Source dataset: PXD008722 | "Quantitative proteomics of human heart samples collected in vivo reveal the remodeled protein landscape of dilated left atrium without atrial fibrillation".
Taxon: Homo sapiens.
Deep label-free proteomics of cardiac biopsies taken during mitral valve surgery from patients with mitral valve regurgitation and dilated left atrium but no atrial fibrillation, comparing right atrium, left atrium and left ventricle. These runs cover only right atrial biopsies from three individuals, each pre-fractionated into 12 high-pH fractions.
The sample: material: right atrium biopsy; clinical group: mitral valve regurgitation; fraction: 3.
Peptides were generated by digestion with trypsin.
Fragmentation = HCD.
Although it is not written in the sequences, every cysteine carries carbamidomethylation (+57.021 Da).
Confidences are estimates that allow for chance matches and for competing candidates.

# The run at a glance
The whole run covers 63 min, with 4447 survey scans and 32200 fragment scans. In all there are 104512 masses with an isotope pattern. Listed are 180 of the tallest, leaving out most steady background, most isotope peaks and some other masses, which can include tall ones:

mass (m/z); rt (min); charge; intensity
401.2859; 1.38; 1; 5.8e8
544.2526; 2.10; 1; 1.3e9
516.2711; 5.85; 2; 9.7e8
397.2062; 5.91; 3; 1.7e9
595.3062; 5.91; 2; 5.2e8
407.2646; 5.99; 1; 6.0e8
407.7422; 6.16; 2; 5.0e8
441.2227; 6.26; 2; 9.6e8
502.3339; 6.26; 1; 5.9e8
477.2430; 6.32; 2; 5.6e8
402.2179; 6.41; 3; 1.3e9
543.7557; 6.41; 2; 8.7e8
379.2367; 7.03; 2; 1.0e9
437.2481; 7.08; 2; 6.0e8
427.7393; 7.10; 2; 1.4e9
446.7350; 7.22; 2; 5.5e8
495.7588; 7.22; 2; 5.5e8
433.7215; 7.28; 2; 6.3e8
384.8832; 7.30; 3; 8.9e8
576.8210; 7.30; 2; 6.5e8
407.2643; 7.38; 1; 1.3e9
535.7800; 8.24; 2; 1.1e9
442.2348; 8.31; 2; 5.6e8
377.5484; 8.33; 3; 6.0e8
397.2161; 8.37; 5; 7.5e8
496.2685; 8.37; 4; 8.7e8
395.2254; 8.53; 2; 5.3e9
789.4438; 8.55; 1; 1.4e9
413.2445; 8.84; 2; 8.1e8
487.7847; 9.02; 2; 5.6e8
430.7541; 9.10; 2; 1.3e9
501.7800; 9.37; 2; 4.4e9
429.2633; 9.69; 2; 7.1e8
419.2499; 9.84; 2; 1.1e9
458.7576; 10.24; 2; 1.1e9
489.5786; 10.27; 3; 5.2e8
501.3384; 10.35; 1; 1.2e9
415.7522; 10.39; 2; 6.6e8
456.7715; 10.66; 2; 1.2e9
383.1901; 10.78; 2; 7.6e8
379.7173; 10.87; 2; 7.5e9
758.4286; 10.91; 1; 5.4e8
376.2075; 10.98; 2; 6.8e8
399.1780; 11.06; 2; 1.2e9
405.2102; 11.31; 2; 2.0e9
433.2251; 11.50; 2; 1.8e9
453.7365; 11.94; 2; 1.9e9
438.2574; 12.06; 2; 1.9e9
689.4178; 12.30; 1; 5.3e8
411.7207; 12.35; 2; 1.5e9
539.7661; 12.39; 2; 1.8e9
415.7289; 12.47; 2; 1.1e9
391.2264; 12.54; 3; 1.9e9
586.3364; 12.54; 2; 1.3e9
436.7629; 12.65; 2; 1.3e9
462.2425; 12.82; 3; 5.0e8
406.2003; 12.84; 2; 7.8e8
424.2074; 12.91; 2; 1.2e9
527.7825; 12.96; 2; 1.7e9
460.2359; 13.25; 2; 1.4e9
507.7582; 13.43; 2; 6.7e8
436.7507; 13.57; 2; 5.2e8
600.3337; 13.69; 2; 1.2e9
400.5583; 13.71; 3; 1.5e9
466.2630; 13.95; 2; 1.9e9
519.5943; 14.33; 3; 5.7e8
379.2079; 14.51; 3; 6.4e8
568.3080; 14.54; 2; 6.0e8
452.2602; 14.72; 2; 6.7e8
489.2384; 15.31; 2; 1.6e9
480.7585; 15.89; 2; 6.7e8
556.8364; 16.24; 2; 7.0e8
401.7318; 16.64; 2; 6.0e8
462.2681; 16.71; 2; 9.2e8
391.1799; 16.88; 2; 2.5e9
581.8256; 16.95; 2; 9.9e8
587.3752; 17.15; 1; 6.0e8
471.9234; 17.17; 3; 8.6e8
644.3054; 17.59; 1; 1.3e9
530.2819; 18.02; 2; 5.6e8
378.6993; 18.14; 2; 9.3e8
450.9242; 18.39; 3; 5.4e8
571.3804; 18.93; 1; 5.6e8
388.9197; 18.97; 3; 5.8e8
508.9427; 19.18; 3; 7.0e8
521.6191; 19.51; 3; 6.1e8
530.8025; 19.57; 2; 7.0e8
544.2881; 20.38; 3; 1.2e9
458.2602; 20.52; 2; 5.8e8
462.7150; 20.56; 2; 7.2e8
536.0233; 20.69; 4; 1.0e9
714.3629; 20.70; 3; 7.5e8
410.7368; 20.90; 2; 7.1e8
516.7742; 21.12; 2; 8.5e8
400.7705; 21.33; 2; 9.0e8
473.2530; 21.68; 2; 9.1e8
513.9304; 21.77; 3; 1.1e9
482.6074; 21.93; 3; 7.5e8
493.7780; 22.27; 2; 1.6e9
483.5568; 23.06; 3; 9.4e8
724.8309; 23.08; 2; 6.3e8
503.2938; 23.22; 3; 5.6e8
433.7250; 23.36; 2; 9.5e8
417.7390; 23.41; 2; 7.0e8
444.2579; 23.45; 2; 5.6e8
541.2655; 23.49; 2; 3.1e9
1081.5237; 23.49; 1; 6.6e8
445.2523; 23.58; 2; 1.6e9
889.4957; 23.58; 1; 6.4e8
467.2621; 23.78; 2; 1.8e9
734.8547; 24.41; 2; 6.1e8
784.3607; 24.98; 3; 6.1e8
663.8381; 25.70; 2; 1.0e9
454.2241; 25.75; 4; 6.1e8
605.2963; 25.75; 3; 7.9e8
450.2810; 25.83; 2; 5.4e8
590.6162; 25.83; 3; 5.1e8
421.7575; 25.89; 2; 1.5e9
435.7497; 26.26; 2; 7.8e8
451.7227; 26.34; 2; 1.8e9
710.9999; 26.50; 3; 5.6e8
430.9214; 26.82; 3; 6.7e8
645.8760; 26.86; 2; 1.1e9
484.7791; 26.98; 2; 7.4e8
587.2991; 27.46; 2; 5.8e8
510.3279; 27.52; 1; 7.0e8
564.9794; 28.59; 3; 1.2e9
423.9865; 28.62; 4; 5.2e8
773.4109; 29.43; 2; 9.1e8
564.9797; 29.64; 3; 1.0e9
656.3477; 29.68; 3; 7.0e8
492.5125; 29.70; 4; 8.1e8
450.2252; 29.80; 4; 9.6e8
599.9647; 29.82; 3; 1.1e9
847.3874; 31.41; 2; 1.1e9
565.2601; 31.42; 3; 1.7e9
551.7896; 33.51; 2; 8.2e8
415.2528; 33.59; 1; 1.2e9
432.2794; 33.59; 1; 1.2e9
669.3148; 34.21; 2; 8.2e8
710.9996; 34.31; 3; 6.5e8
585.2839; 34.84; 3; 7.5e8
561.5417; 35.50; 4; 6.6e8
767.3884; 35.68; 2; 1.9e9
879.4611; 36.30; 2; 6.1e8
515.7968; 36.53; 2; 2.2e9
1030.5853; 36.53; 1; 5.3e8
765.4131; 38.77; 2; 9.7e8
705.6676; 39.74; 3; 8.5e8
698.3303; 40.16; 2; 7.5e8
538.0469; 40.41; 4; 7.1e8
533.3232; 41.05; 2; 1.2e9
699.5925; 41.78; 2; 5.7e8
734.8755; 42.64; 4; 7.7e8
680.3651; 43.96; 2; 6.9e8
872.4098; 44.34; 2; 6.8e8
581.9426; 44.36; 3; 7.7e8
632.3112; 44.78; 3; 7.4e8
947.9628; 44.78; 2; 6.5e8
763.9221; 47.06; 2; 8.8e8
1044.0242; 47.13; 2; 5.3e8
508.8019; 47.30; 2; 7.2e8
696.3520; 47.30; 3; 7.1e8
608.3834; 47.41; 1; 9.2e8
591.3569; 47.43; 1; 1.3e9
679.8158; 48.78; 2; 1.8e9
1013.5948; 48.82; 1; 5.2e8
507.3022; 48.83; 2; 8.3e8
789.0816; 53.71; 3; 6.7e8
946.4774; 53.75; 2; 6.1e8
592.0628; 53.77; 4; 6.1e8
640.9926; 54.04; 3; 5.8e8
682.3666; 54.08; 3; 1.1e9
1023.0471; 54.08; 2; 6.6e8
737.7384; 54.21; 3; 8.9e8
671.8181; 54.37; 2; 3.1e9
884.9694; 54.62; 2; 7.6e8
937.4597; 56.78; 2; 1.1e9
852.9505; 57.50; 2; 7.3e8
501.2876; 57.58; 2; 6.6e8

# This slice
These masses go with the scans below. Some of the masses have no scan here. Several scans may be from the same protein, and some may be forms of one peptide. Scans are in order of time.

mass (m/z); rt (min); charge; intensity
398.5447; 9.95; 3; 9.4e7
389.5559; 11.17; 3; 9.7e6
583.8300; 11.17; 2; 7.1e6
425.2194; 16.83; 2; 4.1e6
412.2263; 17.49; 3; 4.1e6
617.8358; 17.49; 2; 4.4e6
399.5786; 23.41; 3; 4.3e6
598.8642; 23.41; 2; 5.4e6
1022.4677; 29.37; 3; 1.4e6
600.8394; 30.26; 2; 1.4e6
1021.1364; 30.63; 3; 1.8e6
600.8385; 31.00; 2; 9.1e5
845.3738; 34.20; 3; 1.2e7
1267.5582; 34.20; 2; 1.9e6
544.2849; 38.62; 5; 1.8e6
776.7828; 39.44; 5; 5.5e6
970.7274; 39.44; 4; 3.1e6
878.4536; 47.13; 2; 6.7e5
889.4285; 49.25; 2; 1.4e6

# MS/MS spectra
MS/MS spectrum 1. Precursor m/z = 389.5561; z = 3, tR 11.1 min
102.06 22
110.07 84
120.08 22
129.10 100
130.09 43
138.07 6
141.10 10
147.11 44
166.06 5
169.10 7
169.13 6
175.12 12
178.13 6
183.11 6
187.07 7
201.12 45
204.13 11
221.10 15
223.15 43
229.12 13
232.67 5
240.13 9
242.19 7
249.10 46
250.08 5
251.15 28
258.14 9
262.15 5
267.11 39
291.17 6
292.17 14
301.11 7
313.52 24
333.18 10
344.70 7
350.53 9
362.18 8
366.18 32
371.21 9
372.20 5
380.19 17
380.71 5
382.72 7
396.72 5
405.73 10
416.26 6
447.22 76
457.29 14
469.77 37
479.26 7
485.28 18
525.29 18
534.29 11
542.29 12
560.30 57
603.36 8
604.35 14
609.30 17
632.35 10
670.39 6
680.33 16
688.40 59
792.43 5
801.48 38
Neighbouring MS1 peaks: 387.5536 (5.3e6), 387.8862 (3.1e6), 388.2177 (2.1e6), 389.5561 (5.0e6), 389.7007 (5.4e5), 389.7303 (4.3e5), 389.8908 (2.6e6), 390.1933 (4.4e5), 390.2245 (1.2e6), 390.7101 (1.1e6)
Top hit: VEHIKLGGGEK
ID confidence: 99%
Protein: Methylcrotonoyl-CoA carboxylase beta chain, mitochondrial (MCCC2, Q9HCC0)
Identified fragments: 147.11 [y_1] | 333.18 [y_3] | 447.22 [y_5] | 560.30 [y_6] | 688.40 [y_7] | 344.70 [y_7²⁺] | 801.48 [y_8] | 469.77 [y_9²⁺] | 313.52 [y_9³⁺] | 534.29 [y_10²⁺] | 229.12 [b_2] | 366.18 [b_3] | 479.26 [b_4] | 240.13 [b_4²⁺] | 129.10 [y_1-H2O] | 130.09 [y_1-NH3] | 258.14 [y_2-H2O] | 542.29 [y_6-H2O] | 670.39 [y_7-H2O] | 525.29 [y_10-H2O²⁺] | 201.12 [a_2] | 187.07 [internal GE] | 223.15 [internal HI-CO] | 242.19 [internal IK] | 249.10 [internal EH-H2O] | 251.15 [internal HI] | 267.11 [internal EH] | 301.11 [internal GGGE] | 362.18 [internal EHI-H2O] | 380.19 [internal EHI] | 102.06 [immonium E] | 110.07 [immonium H]

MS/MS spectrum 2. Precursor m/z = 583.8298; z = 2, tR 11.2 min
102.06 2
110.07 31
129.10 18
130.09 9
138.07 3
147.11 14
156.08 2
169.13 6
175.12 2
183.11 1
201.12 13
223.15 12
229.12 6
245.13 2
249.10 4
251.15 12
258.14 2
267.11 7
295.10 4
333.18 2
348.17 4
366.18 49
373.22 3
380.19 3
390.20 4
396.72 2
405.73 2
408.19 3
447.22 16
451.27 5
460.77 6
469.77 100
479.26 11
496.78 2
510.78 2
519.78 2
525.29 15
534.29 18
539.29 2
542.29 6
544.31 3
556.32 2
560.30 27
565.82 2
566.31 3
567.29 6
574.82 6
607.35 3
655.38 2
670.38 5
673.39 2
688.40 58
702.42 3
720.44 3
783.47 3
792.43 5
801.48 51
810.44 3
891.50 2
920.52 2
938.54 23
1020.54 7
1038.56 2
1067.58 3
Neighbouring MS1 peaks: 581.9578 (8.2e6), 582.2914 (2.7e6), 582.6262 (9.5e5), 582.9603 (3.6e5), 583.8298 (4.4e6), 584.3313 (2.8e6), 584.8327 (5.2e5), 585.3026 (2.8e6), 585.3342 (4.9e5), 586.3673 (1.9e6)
Same neutral mass as scan 1, at another charge and at about the same time. Shared peaks include scan 1's y_1, y_3, y_5, y_6, y_7, y_8, y_9²⁺ and y_10²⁺.
Top hit: VEHIKLGGGEK
ID confidence: 99%
Protein: Methylcrotonoyl-CoA carboxylase beta chain, mitochondrial (MCCC2, Q9HCC0)
Identified fragments: 147.11 [y_1] | 333.18 [y_3] | 390.20 [y_4] | 447.22 [y_5] | 560.30 [y_6] | 688.40 [y_7] | 801.48 [y_8] | 938.54 [y_9] | 469.77 [y_9²⁺] | 1067.58 [y_10] | 534.29 [y_10²⁺] | 229.12 [b_2] | 366.18 [b_3] | 479.26 [b_4] | 607.35 [b_5] | 720.44 [b_6] | 891.50 [b_9] | 1020.54 [b_10] | 510.78 [b_10²⁺] | 129.10 [y_1-H2O] | 130.09 [y_1-NH3] | 258.14 [y_2-H2O] | 542.29 [y_6-H2O] | 670.38 [y_7-H2O] | 783.47 [y_8-H2O] | 920.52 [y_9-H2O] | 460.77 [y_9-H2O²⁺] | 525.29 [y_10-H2O²⁺] | 348.17 [b_3-H2O] | 702.42 [b_6-H2O] | 201.12 [a_2] | 451.27 [a_4] | 574.82 [prec-H2O²⁺] | 223.15 [internal HI-CO] | 249.10 [internal EH-H2O] | 251.15 [internal HI] | 267.11 [internal EH] | 380.19 [internal EHI] | 102.06 [immonium E] | 110.07 [immonium H]

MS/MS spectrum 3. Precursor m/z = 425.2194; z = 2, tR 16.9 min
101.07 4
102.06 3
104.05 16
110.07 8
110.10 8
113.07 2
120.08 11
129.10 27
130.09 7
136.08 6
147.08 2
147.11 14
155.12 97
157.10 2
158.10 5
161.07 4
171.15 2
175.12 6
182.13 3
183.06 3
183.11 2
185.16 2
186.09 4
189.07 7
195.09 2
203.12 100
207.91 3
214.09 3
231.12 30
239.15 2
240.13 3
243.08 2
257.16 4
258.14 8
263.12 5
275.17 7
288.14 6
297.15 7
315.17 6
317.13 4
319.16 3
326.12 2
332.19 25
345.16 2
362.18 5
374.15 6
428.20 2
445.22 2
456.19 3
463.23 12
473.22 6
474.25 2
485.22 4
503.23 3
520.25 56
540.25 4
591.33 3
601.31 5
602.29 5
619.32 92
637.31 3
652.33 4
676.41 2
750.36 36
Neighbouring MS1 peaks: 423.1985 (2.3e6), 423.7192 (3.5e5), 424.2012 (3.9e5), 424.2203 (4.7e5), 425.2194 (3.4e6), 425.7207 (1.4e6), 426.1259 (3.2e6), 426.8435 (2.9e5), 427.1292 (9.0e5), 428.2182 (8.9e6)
Top hit: VMTWGQK
ID confidence: 45%
Other contenders: VMTWQGK (30%)
The peaks leave doubt about the order of one residue pair.
Identified fragments for the leading candidate: 147.11 [y_1] | 275.17 [y_2] | 332.19 [y_3] | 619.32 [y_5] | 750.36 [y_6] | 231.12 [b_2] | 129.10 [y_1-H2O] | 130.09 [y_1-NH3] | 257.16 [y_2-H2O] | 258.14 [y_2-NH3] | 315.17 [y_3-NH3] | 601.31 [y_5-H2O] | 602.29 [y_5-NH3] | 203.12 [a_2] | 186.09 [internal GQ] | 473.22 [internal TWGQ] | 101.07 [immonium Q] | 104.05 [immonium M]

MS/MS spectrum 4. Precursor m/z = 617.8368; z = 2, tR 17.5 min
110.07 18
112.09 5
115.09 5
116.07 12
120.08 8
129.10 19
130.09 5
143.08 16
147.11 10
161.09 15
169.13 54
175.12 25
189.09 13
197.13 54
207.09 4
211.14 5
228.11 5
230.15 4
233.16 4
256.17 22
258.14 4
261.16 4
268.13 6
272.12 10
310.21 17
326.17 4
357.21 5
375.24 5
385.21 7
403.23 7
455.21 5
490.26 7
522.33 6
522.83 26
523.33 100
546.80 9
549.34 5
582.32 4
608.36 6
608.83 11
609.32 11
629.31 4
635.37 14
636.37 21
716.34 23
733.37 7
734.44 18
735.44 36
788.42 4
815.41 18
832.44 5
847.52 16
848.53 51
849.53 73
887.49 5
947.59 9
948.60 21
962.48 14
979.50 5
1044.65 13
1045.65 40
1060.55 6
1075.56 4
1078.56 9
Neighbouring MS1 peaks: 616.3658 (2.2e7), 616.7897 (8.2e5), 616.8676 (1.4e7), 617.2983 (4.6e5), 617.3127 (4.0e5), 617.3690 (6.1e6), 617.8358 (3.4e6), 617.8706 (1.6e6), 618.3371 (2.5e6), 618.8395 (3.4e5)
Top hit: AALFVSNNSRR
ID confidence: 99%
Protein: Chronophin (PDXP, Q96GD0)
Identified fragments: 175.12 [y_1] | 733.37 [y_6] | 832.44 [y_7] | 979.50 [y_8] | 490.26 [y_8²⁺] | 546.80 [y_9²⁺] | 582.32 [y_10²⁺] | 143.08 [b_2] | 256.17 [b_3] | 403.23 [b_4] | 1060.55 [b_10] | 629.31 [y_5-NH3] | 716.34 [y_6-NH3] | 815.41 [y_7-NH3] | 962.48 [y_8-NH3] | 1075.56 [y_9-NH3] | 115.09 [a_2] | 375.24 [a_4] | 608.83 [prec-H2O²⁺] | 609.32 [prec-NH3²⁺] | 112.09 [immonium R-NH3] | 120.08 [immonium F]
Likely also present: STPVIVSATTKK/2 at m/z 616.37, with 147.11 [y_1] | 189.09 [b_2] | 385.21 [b_4] | 635.37 [y_6] | 734.44 [y_7] | 847.52 [y_8]

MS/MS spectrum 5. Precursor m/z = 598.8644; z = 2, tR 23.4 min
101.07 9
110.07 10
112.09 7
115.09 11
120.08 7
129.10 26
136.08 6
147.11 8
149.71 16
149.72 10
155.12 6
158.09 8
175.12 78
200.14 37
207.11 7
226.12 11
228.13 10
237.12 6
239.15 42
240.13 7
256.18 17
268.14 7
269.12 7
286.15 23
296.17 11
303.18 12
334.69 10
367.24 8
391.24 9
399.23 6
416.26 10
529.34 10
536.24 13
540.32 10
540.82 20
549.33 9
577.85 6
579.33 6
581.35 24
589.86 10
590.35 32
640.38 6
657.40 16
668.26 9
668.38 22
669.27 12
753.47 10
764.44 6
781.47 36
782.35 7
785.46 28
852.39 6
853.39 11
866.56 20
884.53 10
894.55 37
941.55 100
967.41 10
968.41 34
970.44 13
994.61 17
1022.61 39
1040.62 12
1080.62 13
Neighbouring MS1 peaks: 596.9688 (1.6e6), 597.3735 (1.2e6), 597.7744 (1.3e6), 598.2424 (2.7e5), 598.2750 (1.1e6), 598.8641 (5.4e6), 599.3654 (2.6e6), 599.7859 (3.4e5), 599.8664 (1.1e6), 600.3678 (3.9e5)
Top hit: VRGVQQLIQR
ID confidence: 99%
Protein: Xaa-Pro aminopeptidase 3 (XPNPEP3, Q9NQH7)
Identified fragments: 175.12 [y_1] | 303.18 [y_2] | 416.26 [y_3] | 529.34 [y_4] | 657.40 [y_5] | 785.46 [y_6] | 884.53 [y_7] | 941.55 [y_8] | 549.33 [y_9²⁺] | 256.18 [b_2] | 540.32 [b_5] | 668.38 [b_6] | 334.69 [b_6²⁺] | 781.47 [b_7] | 391.24 [b_7²⁺] | 894.55 [b_8] | 1022.61 [b_9] | 158.09 [y_1-NH3] | 286.15 [y_2-NH3] | 399.23 [y_3-NH3] | 1080.62 [y_9-NH3] | 540.82 [y_9-NH3²⁺] | 239.15 [b_2-NH3] | 296.17 [b_3-NH3] | 764.44 [b_7-NH3] | 640.38 [a_6] | 753.47 [a_7] | 866.56 [a_8] | 994.61 [a_9] | 589.86 [prec-H2O²⁺] | 590.35 [prec-NH3²⁺] | 200.14 [internal VQ-CO] | 228.13 [internal VQ] | 101.07 [immonium Q] | 112.09 [immonium R-NH3]

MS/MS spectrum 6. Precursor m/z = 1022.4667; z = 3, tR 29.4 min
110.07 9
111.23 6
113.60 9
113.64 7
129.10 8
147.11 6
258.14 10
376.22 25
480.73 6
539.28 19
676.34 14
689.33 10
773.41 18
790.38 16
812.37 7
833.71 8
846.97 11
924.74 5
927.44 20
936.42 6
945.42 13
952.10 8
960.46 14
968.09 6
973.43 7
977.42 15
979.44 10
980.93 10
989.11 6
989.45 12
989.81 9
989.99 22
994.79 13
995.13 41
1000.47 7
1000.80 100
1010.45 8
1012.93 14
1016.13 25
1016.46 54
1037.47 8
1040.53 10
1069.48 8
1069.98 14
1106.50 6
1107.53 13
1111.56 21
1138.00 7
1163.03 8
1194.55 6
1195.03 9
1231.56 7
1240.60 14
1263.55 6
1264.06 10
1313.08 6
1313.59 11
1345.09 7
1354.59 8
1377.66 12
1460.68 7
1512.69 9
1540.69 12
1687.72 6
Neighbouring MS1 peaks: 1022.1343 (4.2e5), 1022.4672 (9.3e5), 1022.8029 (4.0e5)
Top hit: SRW[+3.9949]QEGNVFSCSVM[+15.9949]HEALHNHYTQK
ID confidence: 75%
Protein: Immunoglobulin heavy constant gamma 4 (IGHG4, P01861), if the peptide is right
Identified fragments: 147.11 [y_1] | 376.22 [y_3] | 539.28 [y_4] | 676.34 [y_5] | 790.38 [y_6] | 927.44 [y_7] | 1040.53 [y_8] | 1111.56 [y_9] | 1240.60 [y_10] | 1377.66 [y_11] | 689.33 [y_11²⁺] | 979.44 [y_16²⁺] | 1069.98 [b_18²⁺] | 1264.06 [b_21²⁺] | 129.10 [y_1-H2O] | 258.14 [y_2-NH3] | 1016.46 [prec-H2O³⁺] | 110.07 [immonium H]

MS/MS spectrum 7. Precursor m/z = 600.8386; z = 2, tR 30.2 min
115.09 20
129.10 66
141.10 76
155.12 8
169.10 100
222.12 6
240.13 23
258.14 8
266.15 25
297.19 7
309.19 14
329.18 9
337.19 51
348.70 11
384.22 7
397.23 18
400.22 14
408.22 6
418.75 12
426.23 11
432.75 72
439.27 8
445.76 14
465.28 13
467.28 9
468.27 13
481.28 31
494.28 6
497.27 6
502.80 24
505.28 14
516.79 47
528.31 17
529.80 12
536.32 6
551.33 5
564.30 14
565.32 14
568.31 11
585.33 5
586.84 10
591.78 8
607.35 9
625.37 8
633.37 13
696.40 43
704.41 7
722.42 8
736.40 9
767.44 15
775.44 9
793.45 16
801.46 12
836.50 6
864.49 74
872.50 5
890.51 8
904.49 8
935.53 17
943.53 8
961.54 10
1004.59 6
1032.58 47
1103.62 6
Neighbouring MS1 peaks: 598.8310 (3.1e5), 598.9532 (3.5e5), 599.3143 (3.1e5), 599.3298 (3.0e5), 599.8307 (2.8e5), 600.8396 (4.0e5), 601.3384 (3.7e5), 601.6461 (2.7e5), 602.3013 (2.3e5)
Top hit: KEAAALEQGRK
ID confidence: 90%
Protein: Capping protein-inhibiting regulator of actin dynamics (CRACD, Q6ZU35)
Identified fragments: 801.46 [y_7] | 872.50 [y_8] | 943.53 [y_9] | 258.14 [b_2] | 329.18 [b_3] | 400.22 [b_4] | 129.10 [y_1-H2O] | 240.13 [b_2-H2O]

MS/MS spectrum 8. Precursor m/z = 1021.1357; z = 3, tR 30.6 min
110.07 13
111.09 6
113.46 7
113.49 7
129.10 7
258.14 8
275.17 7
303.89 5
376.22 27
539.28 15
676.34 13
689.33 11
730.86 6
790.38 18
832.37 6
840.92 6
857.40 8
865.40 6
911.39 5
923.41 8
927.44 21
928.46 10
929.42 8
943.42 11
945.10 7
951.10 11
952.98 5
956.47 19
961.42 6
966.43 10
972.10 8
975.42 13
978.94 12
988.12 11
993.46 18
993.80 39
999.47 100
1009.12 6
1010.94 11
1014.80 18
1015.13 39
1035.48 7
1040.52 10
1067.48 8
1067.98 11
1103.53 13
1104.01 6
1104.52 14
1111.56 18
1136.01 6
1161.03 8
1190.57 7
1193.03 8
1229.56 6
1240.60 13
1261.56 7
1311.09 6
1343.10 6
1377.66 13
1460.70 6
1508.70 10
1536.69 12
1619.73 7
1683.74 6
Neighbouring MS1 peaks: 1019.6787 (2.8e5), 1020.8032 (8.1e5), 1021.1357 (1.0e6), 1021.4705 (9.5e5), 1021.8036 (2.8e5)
Top hit: SRWQQGNVFSCSVM[+15.9949]HEALHNHYTQK via the M+1 peak
ID confidence: 90%
Protein: Immunoglobulin gamma-1 heavy chain (P0DOX5) (or a close relative)
Identified fragments: 275.17 [y_2] | 376.22 [y_3] | 539.28 [y_4] | 676.34 [y_5] | 790.38 [y_6] | 927.44 [y_7] | 1040.52 [y_8] | 1111.56 [y_9] | 1240.60 [y_10] | 1377.66 [y_11] | 689.33 [y_11²⁺] | 857.40 [b_7] | 956.47 [b_8] | 1103.53 [b_9] | 1190.57 [b_10] | 1536.69 [b_13] | 1683.74 [b_14] | 975.42 [b_16²⁺] | 1010.94 [b_17²⁺] | 1067.48 [b_18²⁺] | 1136.01 [b_19²⁺] | 1193.03 [b_20²⁺] | 1261.56 [b_21²⁺] | 1343.10 [b_22²⁺] | 129.10 [y_1-H2O] | 258.14 [y_2-NH3] | 1460.70 [y_12-CH4SO] | 1619.73 [b_14-CH4SO] | 1508.70 [a_13] | 999.47 [prec-CH4SO³⁺] | 1014.80 [prec-H2O³⁺] | 1015.13 [prec-NH3³⁺] | 110.07 [immonium H] | 1067.98 [b_18²⁺ isotope]

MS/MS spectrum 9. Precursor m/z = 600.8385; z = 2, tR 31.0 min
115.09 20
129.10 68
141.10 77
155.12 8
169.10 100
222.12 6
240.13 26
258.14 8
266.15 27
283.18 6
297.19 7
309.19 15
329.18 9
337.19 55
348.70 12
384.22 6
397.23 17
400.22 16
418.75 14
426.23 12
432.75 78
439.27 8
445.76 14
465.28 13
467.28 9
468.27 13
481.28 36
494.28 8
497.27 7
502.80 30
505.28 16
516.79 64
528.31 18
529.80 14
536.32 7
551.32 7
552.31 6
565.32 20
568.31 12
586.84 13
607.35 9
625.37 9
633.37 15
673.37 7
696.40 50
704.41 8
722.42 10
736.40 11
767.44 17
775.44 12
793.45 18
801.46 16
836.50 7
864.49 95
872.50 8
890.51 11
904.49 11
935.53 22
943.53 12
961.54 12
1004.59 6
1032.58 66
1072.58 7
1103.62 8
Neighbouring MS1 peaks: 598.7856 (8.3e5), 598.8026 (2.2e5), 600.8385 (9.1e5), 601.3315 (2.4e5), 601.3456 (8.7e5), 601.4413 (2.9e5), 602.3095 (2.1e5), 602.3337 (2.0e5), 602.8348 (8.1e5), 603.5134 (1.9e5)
Same precursor as scan 7. Recurring here: that scan's b_2, b_3, b_4, y_7, y_8 and y_9.
Top hit: KEAAALEQGRK
ID confidence: 90%
Protein: Capping protein-inhibiting regulator of actin dynamics (CRACD, Q6ZU35)
Identified fragments: 801.46 [y_7] | 872.50 [y_8] | 943.53 [y_9] | 1072.58 [y_10] | 258.14 [b_2] | 329.18 [b_3] | 400.22 [b_4] | 129.10 [y_1-H2O] | 240.13 [b_2-H2O]

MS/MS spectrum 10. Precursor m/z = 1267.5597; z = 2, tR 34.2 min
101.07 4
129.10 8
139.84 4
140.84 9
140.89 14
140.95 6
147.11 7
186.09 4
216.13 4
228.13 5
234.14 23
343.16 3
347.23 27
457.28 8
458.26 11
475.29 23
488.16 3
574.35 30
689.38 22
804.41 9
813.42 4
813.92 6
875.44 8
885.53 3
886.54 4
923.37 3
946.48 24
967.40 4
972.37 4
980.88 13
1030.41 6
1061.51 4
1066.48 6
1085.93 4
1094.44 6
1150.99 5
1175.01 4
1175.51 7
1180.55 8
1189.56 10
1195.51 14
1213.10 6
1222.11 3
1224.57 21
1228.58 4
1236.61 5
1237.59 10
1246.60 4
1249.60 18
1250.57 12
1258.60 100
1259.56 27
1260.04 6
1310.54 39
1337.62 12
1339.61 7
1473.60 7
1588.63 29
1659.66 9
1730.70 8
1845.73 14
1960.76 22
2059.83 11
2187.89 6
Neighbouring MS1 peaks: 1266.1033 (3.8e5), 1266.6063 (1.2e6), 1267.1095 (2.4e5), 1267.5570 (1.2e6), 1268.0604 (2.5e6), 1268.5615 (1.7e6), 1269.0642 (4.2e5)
Top hit: GQSGTYGCRVEDYDAADDVQLSK
ID confidence: 99%
Protein: Basal cell adhesion molecule (BCAM, P50895)
Identified fragments: 147.11 [y_1] | 234.14 [y_2] | 347.23 [y_3] | 475.29 [y_4] | 574.35 [y_5] | 689.38 [y_6] | 804.41 [y_7] | 875.44 [y_8] | 946.48 [y_9] | 1061.51 [y_10] | 1224.57 [y_11] | 1339.61 [y_12] | 1175.01 [y_21²⁺] | 186.09 [b_2] | 967.40 [b_9] | 1066.48 [b_10] | 1195.51 [b_11] | 1310.54 [b_12] | 1473.60 [b_13] | 1588.63 [b_14] | 1659.66 [b_15] | 1730.70 [b_16] | 1845.73 [b_17] | 923.37 [b_17²⁺] | 1960.76 [b_18] | 980.88 [b_18²⁺] | 2059.83 [b_19] | 1030.41 [b_19²⁺] | 2187.89 [b_20] | 1094.44 [b_20²⁺] | 1150.99 [b_21²⁺] | 129.10 [y_1-H2O] | 216.13 [y_2-H2O] | 457.28 [y_4-H2O] | 458.26 [y_4-NH3] | 972.37 [b_18-NH3²⁺] | 1085.93 [b_20-NH3²⁺] | 228.13 [internal VQ] | 343.16 [internal DVQ] | 101.07 [immonium Q] | 1175.51 [y_21²⁺ isotope]

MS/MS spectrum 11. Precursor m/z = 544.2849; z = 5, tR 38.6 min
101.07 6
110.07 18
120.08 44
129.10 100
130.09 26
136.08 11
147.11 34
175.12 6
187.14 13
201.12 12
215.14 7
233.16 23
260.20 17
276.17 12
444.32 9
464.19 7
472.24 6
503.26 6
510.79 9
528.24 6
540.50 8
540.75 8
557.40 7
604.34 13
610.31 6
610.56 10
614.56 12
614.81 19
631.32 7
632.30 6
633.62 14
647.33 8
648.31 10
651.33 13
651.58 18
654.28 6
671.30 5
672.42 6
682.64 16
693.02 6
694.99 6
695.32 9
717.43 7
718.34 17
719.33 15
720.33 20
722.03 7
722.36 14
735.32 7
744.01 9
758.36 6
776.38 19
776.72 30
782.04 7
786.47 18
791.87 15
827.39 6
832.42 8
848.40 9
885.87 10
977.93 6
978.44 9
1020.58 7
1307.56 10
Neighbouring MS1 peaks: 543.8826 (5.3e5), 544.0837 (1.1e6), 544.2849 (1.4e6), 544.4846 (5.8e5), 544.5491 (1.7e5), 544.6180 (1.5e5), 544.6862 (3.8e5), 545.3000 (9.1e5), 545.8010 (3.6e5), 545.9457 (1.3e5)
Top hit: IFKYSHYNERDEIPHNDIALLK via the M+2 peak
ID confidence: 99%
Protein: Factor VII-activating protease (HABP2, Q14520)
Identified fragments: 147.11 [y_1] | 260.20 [y_2] | 187.14 [y_3²⁺] | 444.32 [y_4] | 557.40 [y_5] | 672.42 [y_6] | 786.47 [y_7] | 1020.58 [y_9] | 510.79 [y_9²⁺] | 647.33 [y_16³⁺] | 693.02 [y_17³⁺] | 722.03 [y_18³⁺] | 776.38 [y_19³⁺] | 791.87 [b_12²⁺] | 528.24 [b_12³⁺] | 848.40 [b_13²⁺] | 720.33 [b_17³⁺] | 129.10 [y_1-H2O] | 130.09 [y_1-NH3] | 718.34 [b_11-H2O²⁺] | 233.16 [a_2] | 276.17 [internal FK] | 464.19 [internal PHND] | 648.31 [internal PHNDIA] | 110.07 [immonium H] | 120.08 [immonium F] | 136.08 [immonium Y] | 722.36 [y_18³⁺ isotope] | 776.72 [y_19³⁺ isotope]

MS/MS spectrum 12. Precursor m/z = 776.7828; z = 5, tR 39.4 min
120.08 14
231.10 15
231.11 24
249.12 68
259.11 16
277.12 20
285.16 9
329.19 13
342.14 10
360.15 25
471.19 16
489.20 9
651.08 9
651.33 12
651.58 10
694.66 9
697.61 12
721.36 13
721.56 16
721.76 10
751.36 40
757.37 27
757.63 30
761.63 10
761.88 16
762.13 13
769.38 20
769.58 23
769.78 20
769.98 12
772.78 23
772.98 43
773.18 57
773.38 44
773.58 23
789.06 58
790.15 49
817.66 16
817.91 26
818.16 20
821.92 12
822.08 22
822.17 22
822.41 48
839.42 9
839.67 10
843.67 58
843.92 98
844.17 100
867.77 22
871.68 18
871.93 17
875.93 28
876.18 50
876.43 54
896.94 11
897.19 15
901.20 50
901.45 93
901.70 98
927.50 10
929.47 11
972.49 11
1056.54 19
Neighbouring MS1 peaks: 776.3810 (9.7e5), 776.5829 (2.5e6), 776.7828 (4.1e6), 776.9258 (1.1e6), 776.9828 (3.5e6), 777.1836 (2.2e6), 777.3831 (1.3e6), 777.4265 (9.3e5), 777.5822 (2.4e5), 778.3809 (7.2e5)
Top hit: EFTESQLQEGKHVIGLQMGSNRGASQAGMTGYGRPR via the M+2 peak
ID confidence: 60%
Protein: Transgelin (TAGLN, Q01995), if the peptide is right
Identified fragments: 694.66 [y_20³⁺] | 751.36 [y_22³⁺] | 789.06 [y_23³⁺] | 822.08 [y_24³⁺] | 867.77 [y_25³⁺] | 929.47 [y_27³⁺] | 972.49 [y_28³⁺] | 277.12 [b_2] | 259.11 [b_2-H2O] | 360.15 [b_3-H2O] | 489.20 [b_4-H2O] | 249.12 [a_2] | 772.78 [prec-H2O⁵⁺] | 772.98 [prec-NH3⁵⁺] | 120.08 [immonium F] | 773.18 [prec-NH3⁵⁺ isotope] | 773.38 [prec-NH3⁵⁺ 2nd isotope] | 773.58 [prec-NH3⁵⁺ 3rd isotope] | 822.41 [y_24³⁺ isotope]

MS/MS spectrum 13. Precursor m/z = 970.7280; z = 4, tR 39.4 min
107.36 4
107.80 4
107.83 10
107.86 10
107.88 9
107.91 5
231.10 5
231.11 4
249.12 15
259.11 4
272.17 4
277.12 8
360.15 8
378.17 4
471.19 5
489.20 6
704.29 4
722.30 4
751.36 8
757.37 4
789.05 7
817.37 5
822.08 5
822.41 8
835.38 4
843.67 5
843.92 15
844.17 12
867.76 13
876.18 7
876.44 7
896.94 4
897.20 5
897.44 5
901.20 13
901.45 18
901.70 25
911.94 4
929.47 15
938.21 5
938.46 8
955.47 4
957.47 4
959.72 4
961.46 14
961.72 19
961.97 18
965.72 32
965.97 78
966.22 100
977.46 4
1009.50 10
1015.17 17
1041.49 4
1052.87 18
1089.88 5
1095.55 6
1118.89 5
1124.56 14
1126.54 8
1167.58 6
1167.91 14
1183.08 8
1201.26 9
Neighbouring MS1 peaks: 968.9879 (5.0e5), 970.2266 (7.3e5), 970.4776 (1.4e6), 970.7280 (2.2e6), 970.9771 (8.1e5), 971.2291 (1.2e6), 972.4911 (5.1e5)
Top hit: EFTESQLQEGKHVIGLQMGSNRGASQAGMTGYGRPR via the M+2 peak
ID confidence: 90%
Protein: Transgelin (TAGLN, Q01995)
Identified fragments: 272.17 [y_2] | 911.94 [y_18²⁺] | 977.46 [y_19²⁺] | 1041.49 [y_20²⁺] | 1126.54 [y_22²⁺] | 751.36 [y_22³⁺] | 1183.08 [y_23²⁺] | 789.05 [y_23³⁺] | 822.08 [y_24³⁺] | 867.76 [y_25³⁺] | 929.47 [y_27³⁺] | 1015.17 [y_29³⁺] | 1052.87 [y_30³⁺] | 1095.55 [y_31³⁺] | 1124.56 [y_32³⁺] | 1167.58 [y_33³⁺] | 1201.26 [y_34³⁺] | 901.20 [y_34⁴⁺] | 277.12 [b_2] | 378.17 [b_3] | 722.30 [b_6] | 835.38 [b_7] | 757.37 [b_13²⁺] | 938.46 [b_26³⁺] | 259.11 [b_2-H2O] | 360.15 [b_3-H2O] | 489.20 [b_4-H2O] | 704.29 [b_6-H2O] | 817.37 [b_7-H2O] | 249.12 [a_2] | 965.72 [prec-H2O⁴⁺] | 965.97 [prec-NH3⁴⁺] | 231.10 [internal TE] | 822.41 [y_24³⁺ isotope] | 901.45 [y_34⁴⁺ isotope] | 901.70 [y_34⁴⁺ 2nd isotope] | 966.22 [prec-NH3⁴⁺ isotope] | 1167.91 [y_33³⁺ isotope]

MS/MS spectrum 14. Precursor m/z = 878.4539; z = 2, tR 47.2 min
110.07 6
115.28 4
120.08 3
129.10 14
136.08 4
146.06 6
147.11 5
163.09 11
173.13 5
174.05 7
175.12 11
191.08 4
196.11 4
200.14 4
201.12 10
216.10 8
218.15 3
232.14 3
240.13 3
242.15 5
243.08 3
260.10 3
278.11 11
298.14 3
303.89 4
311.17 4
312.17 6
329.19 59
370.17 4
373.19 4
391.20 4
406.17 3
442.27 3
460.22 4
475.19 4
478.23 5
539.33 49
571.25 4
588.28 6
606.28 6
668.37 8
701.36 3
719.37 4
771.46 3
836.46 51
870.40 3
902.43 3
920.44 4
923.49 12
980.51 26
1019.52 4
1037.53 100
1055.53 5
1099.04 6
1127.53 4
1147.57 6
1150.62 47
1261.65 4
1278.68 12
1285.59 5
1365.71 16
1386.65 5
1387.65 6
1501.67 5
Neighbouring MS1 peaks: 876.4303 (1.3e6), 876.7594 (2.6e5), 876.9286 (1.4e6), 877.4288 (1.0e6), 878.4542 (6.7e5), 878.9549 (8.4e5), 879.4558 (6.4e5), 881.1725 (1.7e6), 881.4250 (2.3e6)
Top hit: LSW[+3.9949]SQLGGSPAEPIPGR
ID confidence: 90%
Protein: Basal cell adhesion molecule (BCAM, P50895)
Identified fragments: 175.12 [y_1] | 232.14 [y_2] | 329.19 [y_3] | 539.33 [y_5] | 668.37 [y_6] | 836.46 [y_8] | 923.49 [y_9] | 980.51 [y_10] | 1037.53 [y_11] | 1150.62 [y_12] | 1278.68 [y_13] | 1365.71 [y_14] | 201.12 [b_2] | 391.20 [b_3] | 478.23 [b_4] | 606.28 [b_5] | 719.37 [b_6] | 920.44 [b_9] | 312.17 [y_3-NH3] | 1019.52 [y_11-H2O] | 1261.65 [y_13-NH3] | 373.19 [b_3-H2O] | 460.22 [b_4-H2O] | 588.28 [b_5-H2O] | 701.36 [b_6-H2O] | 902.43 [b_9-H2O] | 173.13 [a_2] | 216.10 [internal SQ] | 242.15 [internal QL] | 260.10 [internal SW[+3.9949]-H2O] | 278.11 [internal SW[+3.9949]] | 298.14 [internal PAE] | 406.17 [internal W[+3.9949]SQ]

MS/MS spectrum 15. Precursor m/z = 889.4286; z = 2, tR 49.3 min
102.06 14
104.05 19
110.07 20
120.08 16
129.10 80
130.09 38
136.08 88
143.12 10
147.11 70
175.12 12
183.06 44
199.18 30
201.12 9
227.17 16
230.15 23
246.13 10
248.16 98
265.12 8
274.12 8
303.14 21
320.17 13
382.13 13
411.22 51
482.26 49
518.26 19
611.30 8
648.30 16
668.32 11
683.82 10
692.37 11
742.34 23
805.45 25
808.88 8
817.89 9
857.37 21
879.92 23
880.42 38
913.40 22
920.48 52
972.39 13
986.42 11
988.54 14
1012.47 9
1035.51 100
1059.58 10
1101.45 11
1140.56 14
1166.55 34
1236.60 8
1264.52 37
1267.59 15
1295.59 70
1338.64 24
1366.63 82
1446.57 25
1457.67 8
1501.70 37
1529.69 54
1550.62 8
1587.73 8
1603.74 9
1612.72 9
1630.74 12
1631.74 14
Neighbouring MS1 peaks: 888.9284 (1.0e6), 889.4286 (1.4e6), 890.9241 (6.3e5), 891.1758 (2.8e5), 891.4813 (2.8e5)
Top hit: YRISTAIDDMEAYTK via the M+1 peak
ID confidence: 99%
Protein: Deoxynucleoside triphosphate triphosphohydrolase SAMHD1 (SAMHD1, Q9Y3Z3)
Identified fragments: 147.11 [y_1] | 248.16 [y_2] | 411.22 [y_3] | 482.26 [y_4] | 611.30 [y_5] | 742.34 [y_6] | 857.37 [y_7] | 972.39 [y_8] | 1457.67 [y_13] | 320.17 [b_2] | 692.37 [b_6] | 805.45 [b_7] | 920.48 [b_8] | 1035.51 [b_9] | 518.26 [b_9²⁺] | 1166.55 [b_10] | 1295.59 [b_11] | 648.30 [b_11²⁺] | 1366.63 [b_12] | 683.82 [b_12²⁺] | 1529.69 [b_13] | 1630.74 [b_14] | 129.10 [y_1-H2O] | 130.09 [y_1-NH3] | 230.15 [y_2-H2O] | 303.14 [b_2-NH3] | 1612.72 [b_14-H2O] | 1267.59 [a_11] | 1338.64 [a_12] | 1501.70 [a_13] | 879.92 [prec-H2O²⁺] | 201.12 [internal IS] | 265.12 [internal YT] | 102.06 [immonium E] | 104.05 [immonium M] | 136.08 [immonium Y] | 880.42 [prec-H2O²⁺ isotope] | 1631.74 [b_14 isotope]

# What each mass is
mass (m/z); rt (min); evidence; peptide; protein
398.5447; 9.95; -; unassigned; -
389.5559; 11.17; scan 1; VEHIKLGGGEK; MCCC2
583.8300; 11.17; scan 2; VEHIKLGGGEK; MCCC2
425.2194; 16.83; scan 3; VMTWGQK (only a guess); -
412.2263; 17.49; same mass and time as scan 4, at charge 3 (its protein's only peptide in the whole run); AALFVSNNSRR; PDXP (rests on one peptide)
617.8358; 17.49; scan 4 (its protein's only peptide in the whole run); AALFVSNNSRR; PDXP (rests on one peptide)
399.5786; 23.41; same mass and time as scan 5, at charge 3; VRGVQQLIQR; XPNPEP3
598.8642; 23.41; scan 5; VRGVQQLIQR; XPNPEP3
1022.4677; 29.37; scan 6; SRW[+3.9949]QEGNVFSCSVM[+15.9949]HEALHNHYTQK (uncertain); IGHG4, if the peptide is right
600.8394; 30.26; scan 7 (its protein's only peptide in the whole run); KEAAALEQGRK; CRACD (rests on one peptide)
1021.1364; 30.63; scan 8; SRWQQGNVFSCSVM[+15.9949]HEALHNHYTQK via the M+1 peak; Immunoglobulin gamma-1 heavy chain (P0DOX5) (or a close relative)
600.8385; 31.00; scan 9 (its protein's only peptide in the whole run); KEAAALEQGRK; CRACD (rests on one peptide)
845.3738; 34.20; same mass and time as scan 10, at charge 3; GQSGTYGCRVEDYDAADDVQLSK; BCAM
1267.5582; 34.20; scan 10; GQSGTYGCRVEDYDAADDVQLSK; BCAM
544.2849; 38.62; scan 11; IFKYSHYNERDEIPHNDIALLK via the M+2 peak; HABP2
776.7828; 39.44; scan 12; EFTESQLQEGKHVIGLQMGSNRGASQAGMTGYGRPR via the M+2 peak (uncertain); TAGLN, if the peptide is right
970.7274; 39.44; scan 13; EFTESQLQEGKHVIGLQMGSNRGASQAGMTGYGRPR via the M+2 peak; TAGLN
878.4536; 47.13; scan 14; LSW[+3.9949]SQLGGSPAEPIPGR; BCAM
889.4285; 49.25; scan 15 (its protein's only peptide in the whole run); YRISTAIDDMEAYTK via the M+1 peak; SAMHD1 (rests on one peptide)

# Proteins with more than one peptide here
- Scans 10 and 14: 2 peptides of Basal cell adhesion molecule (BCAM, P50895). These scans cover residues 330-352 and 483-499 of its 628 residues.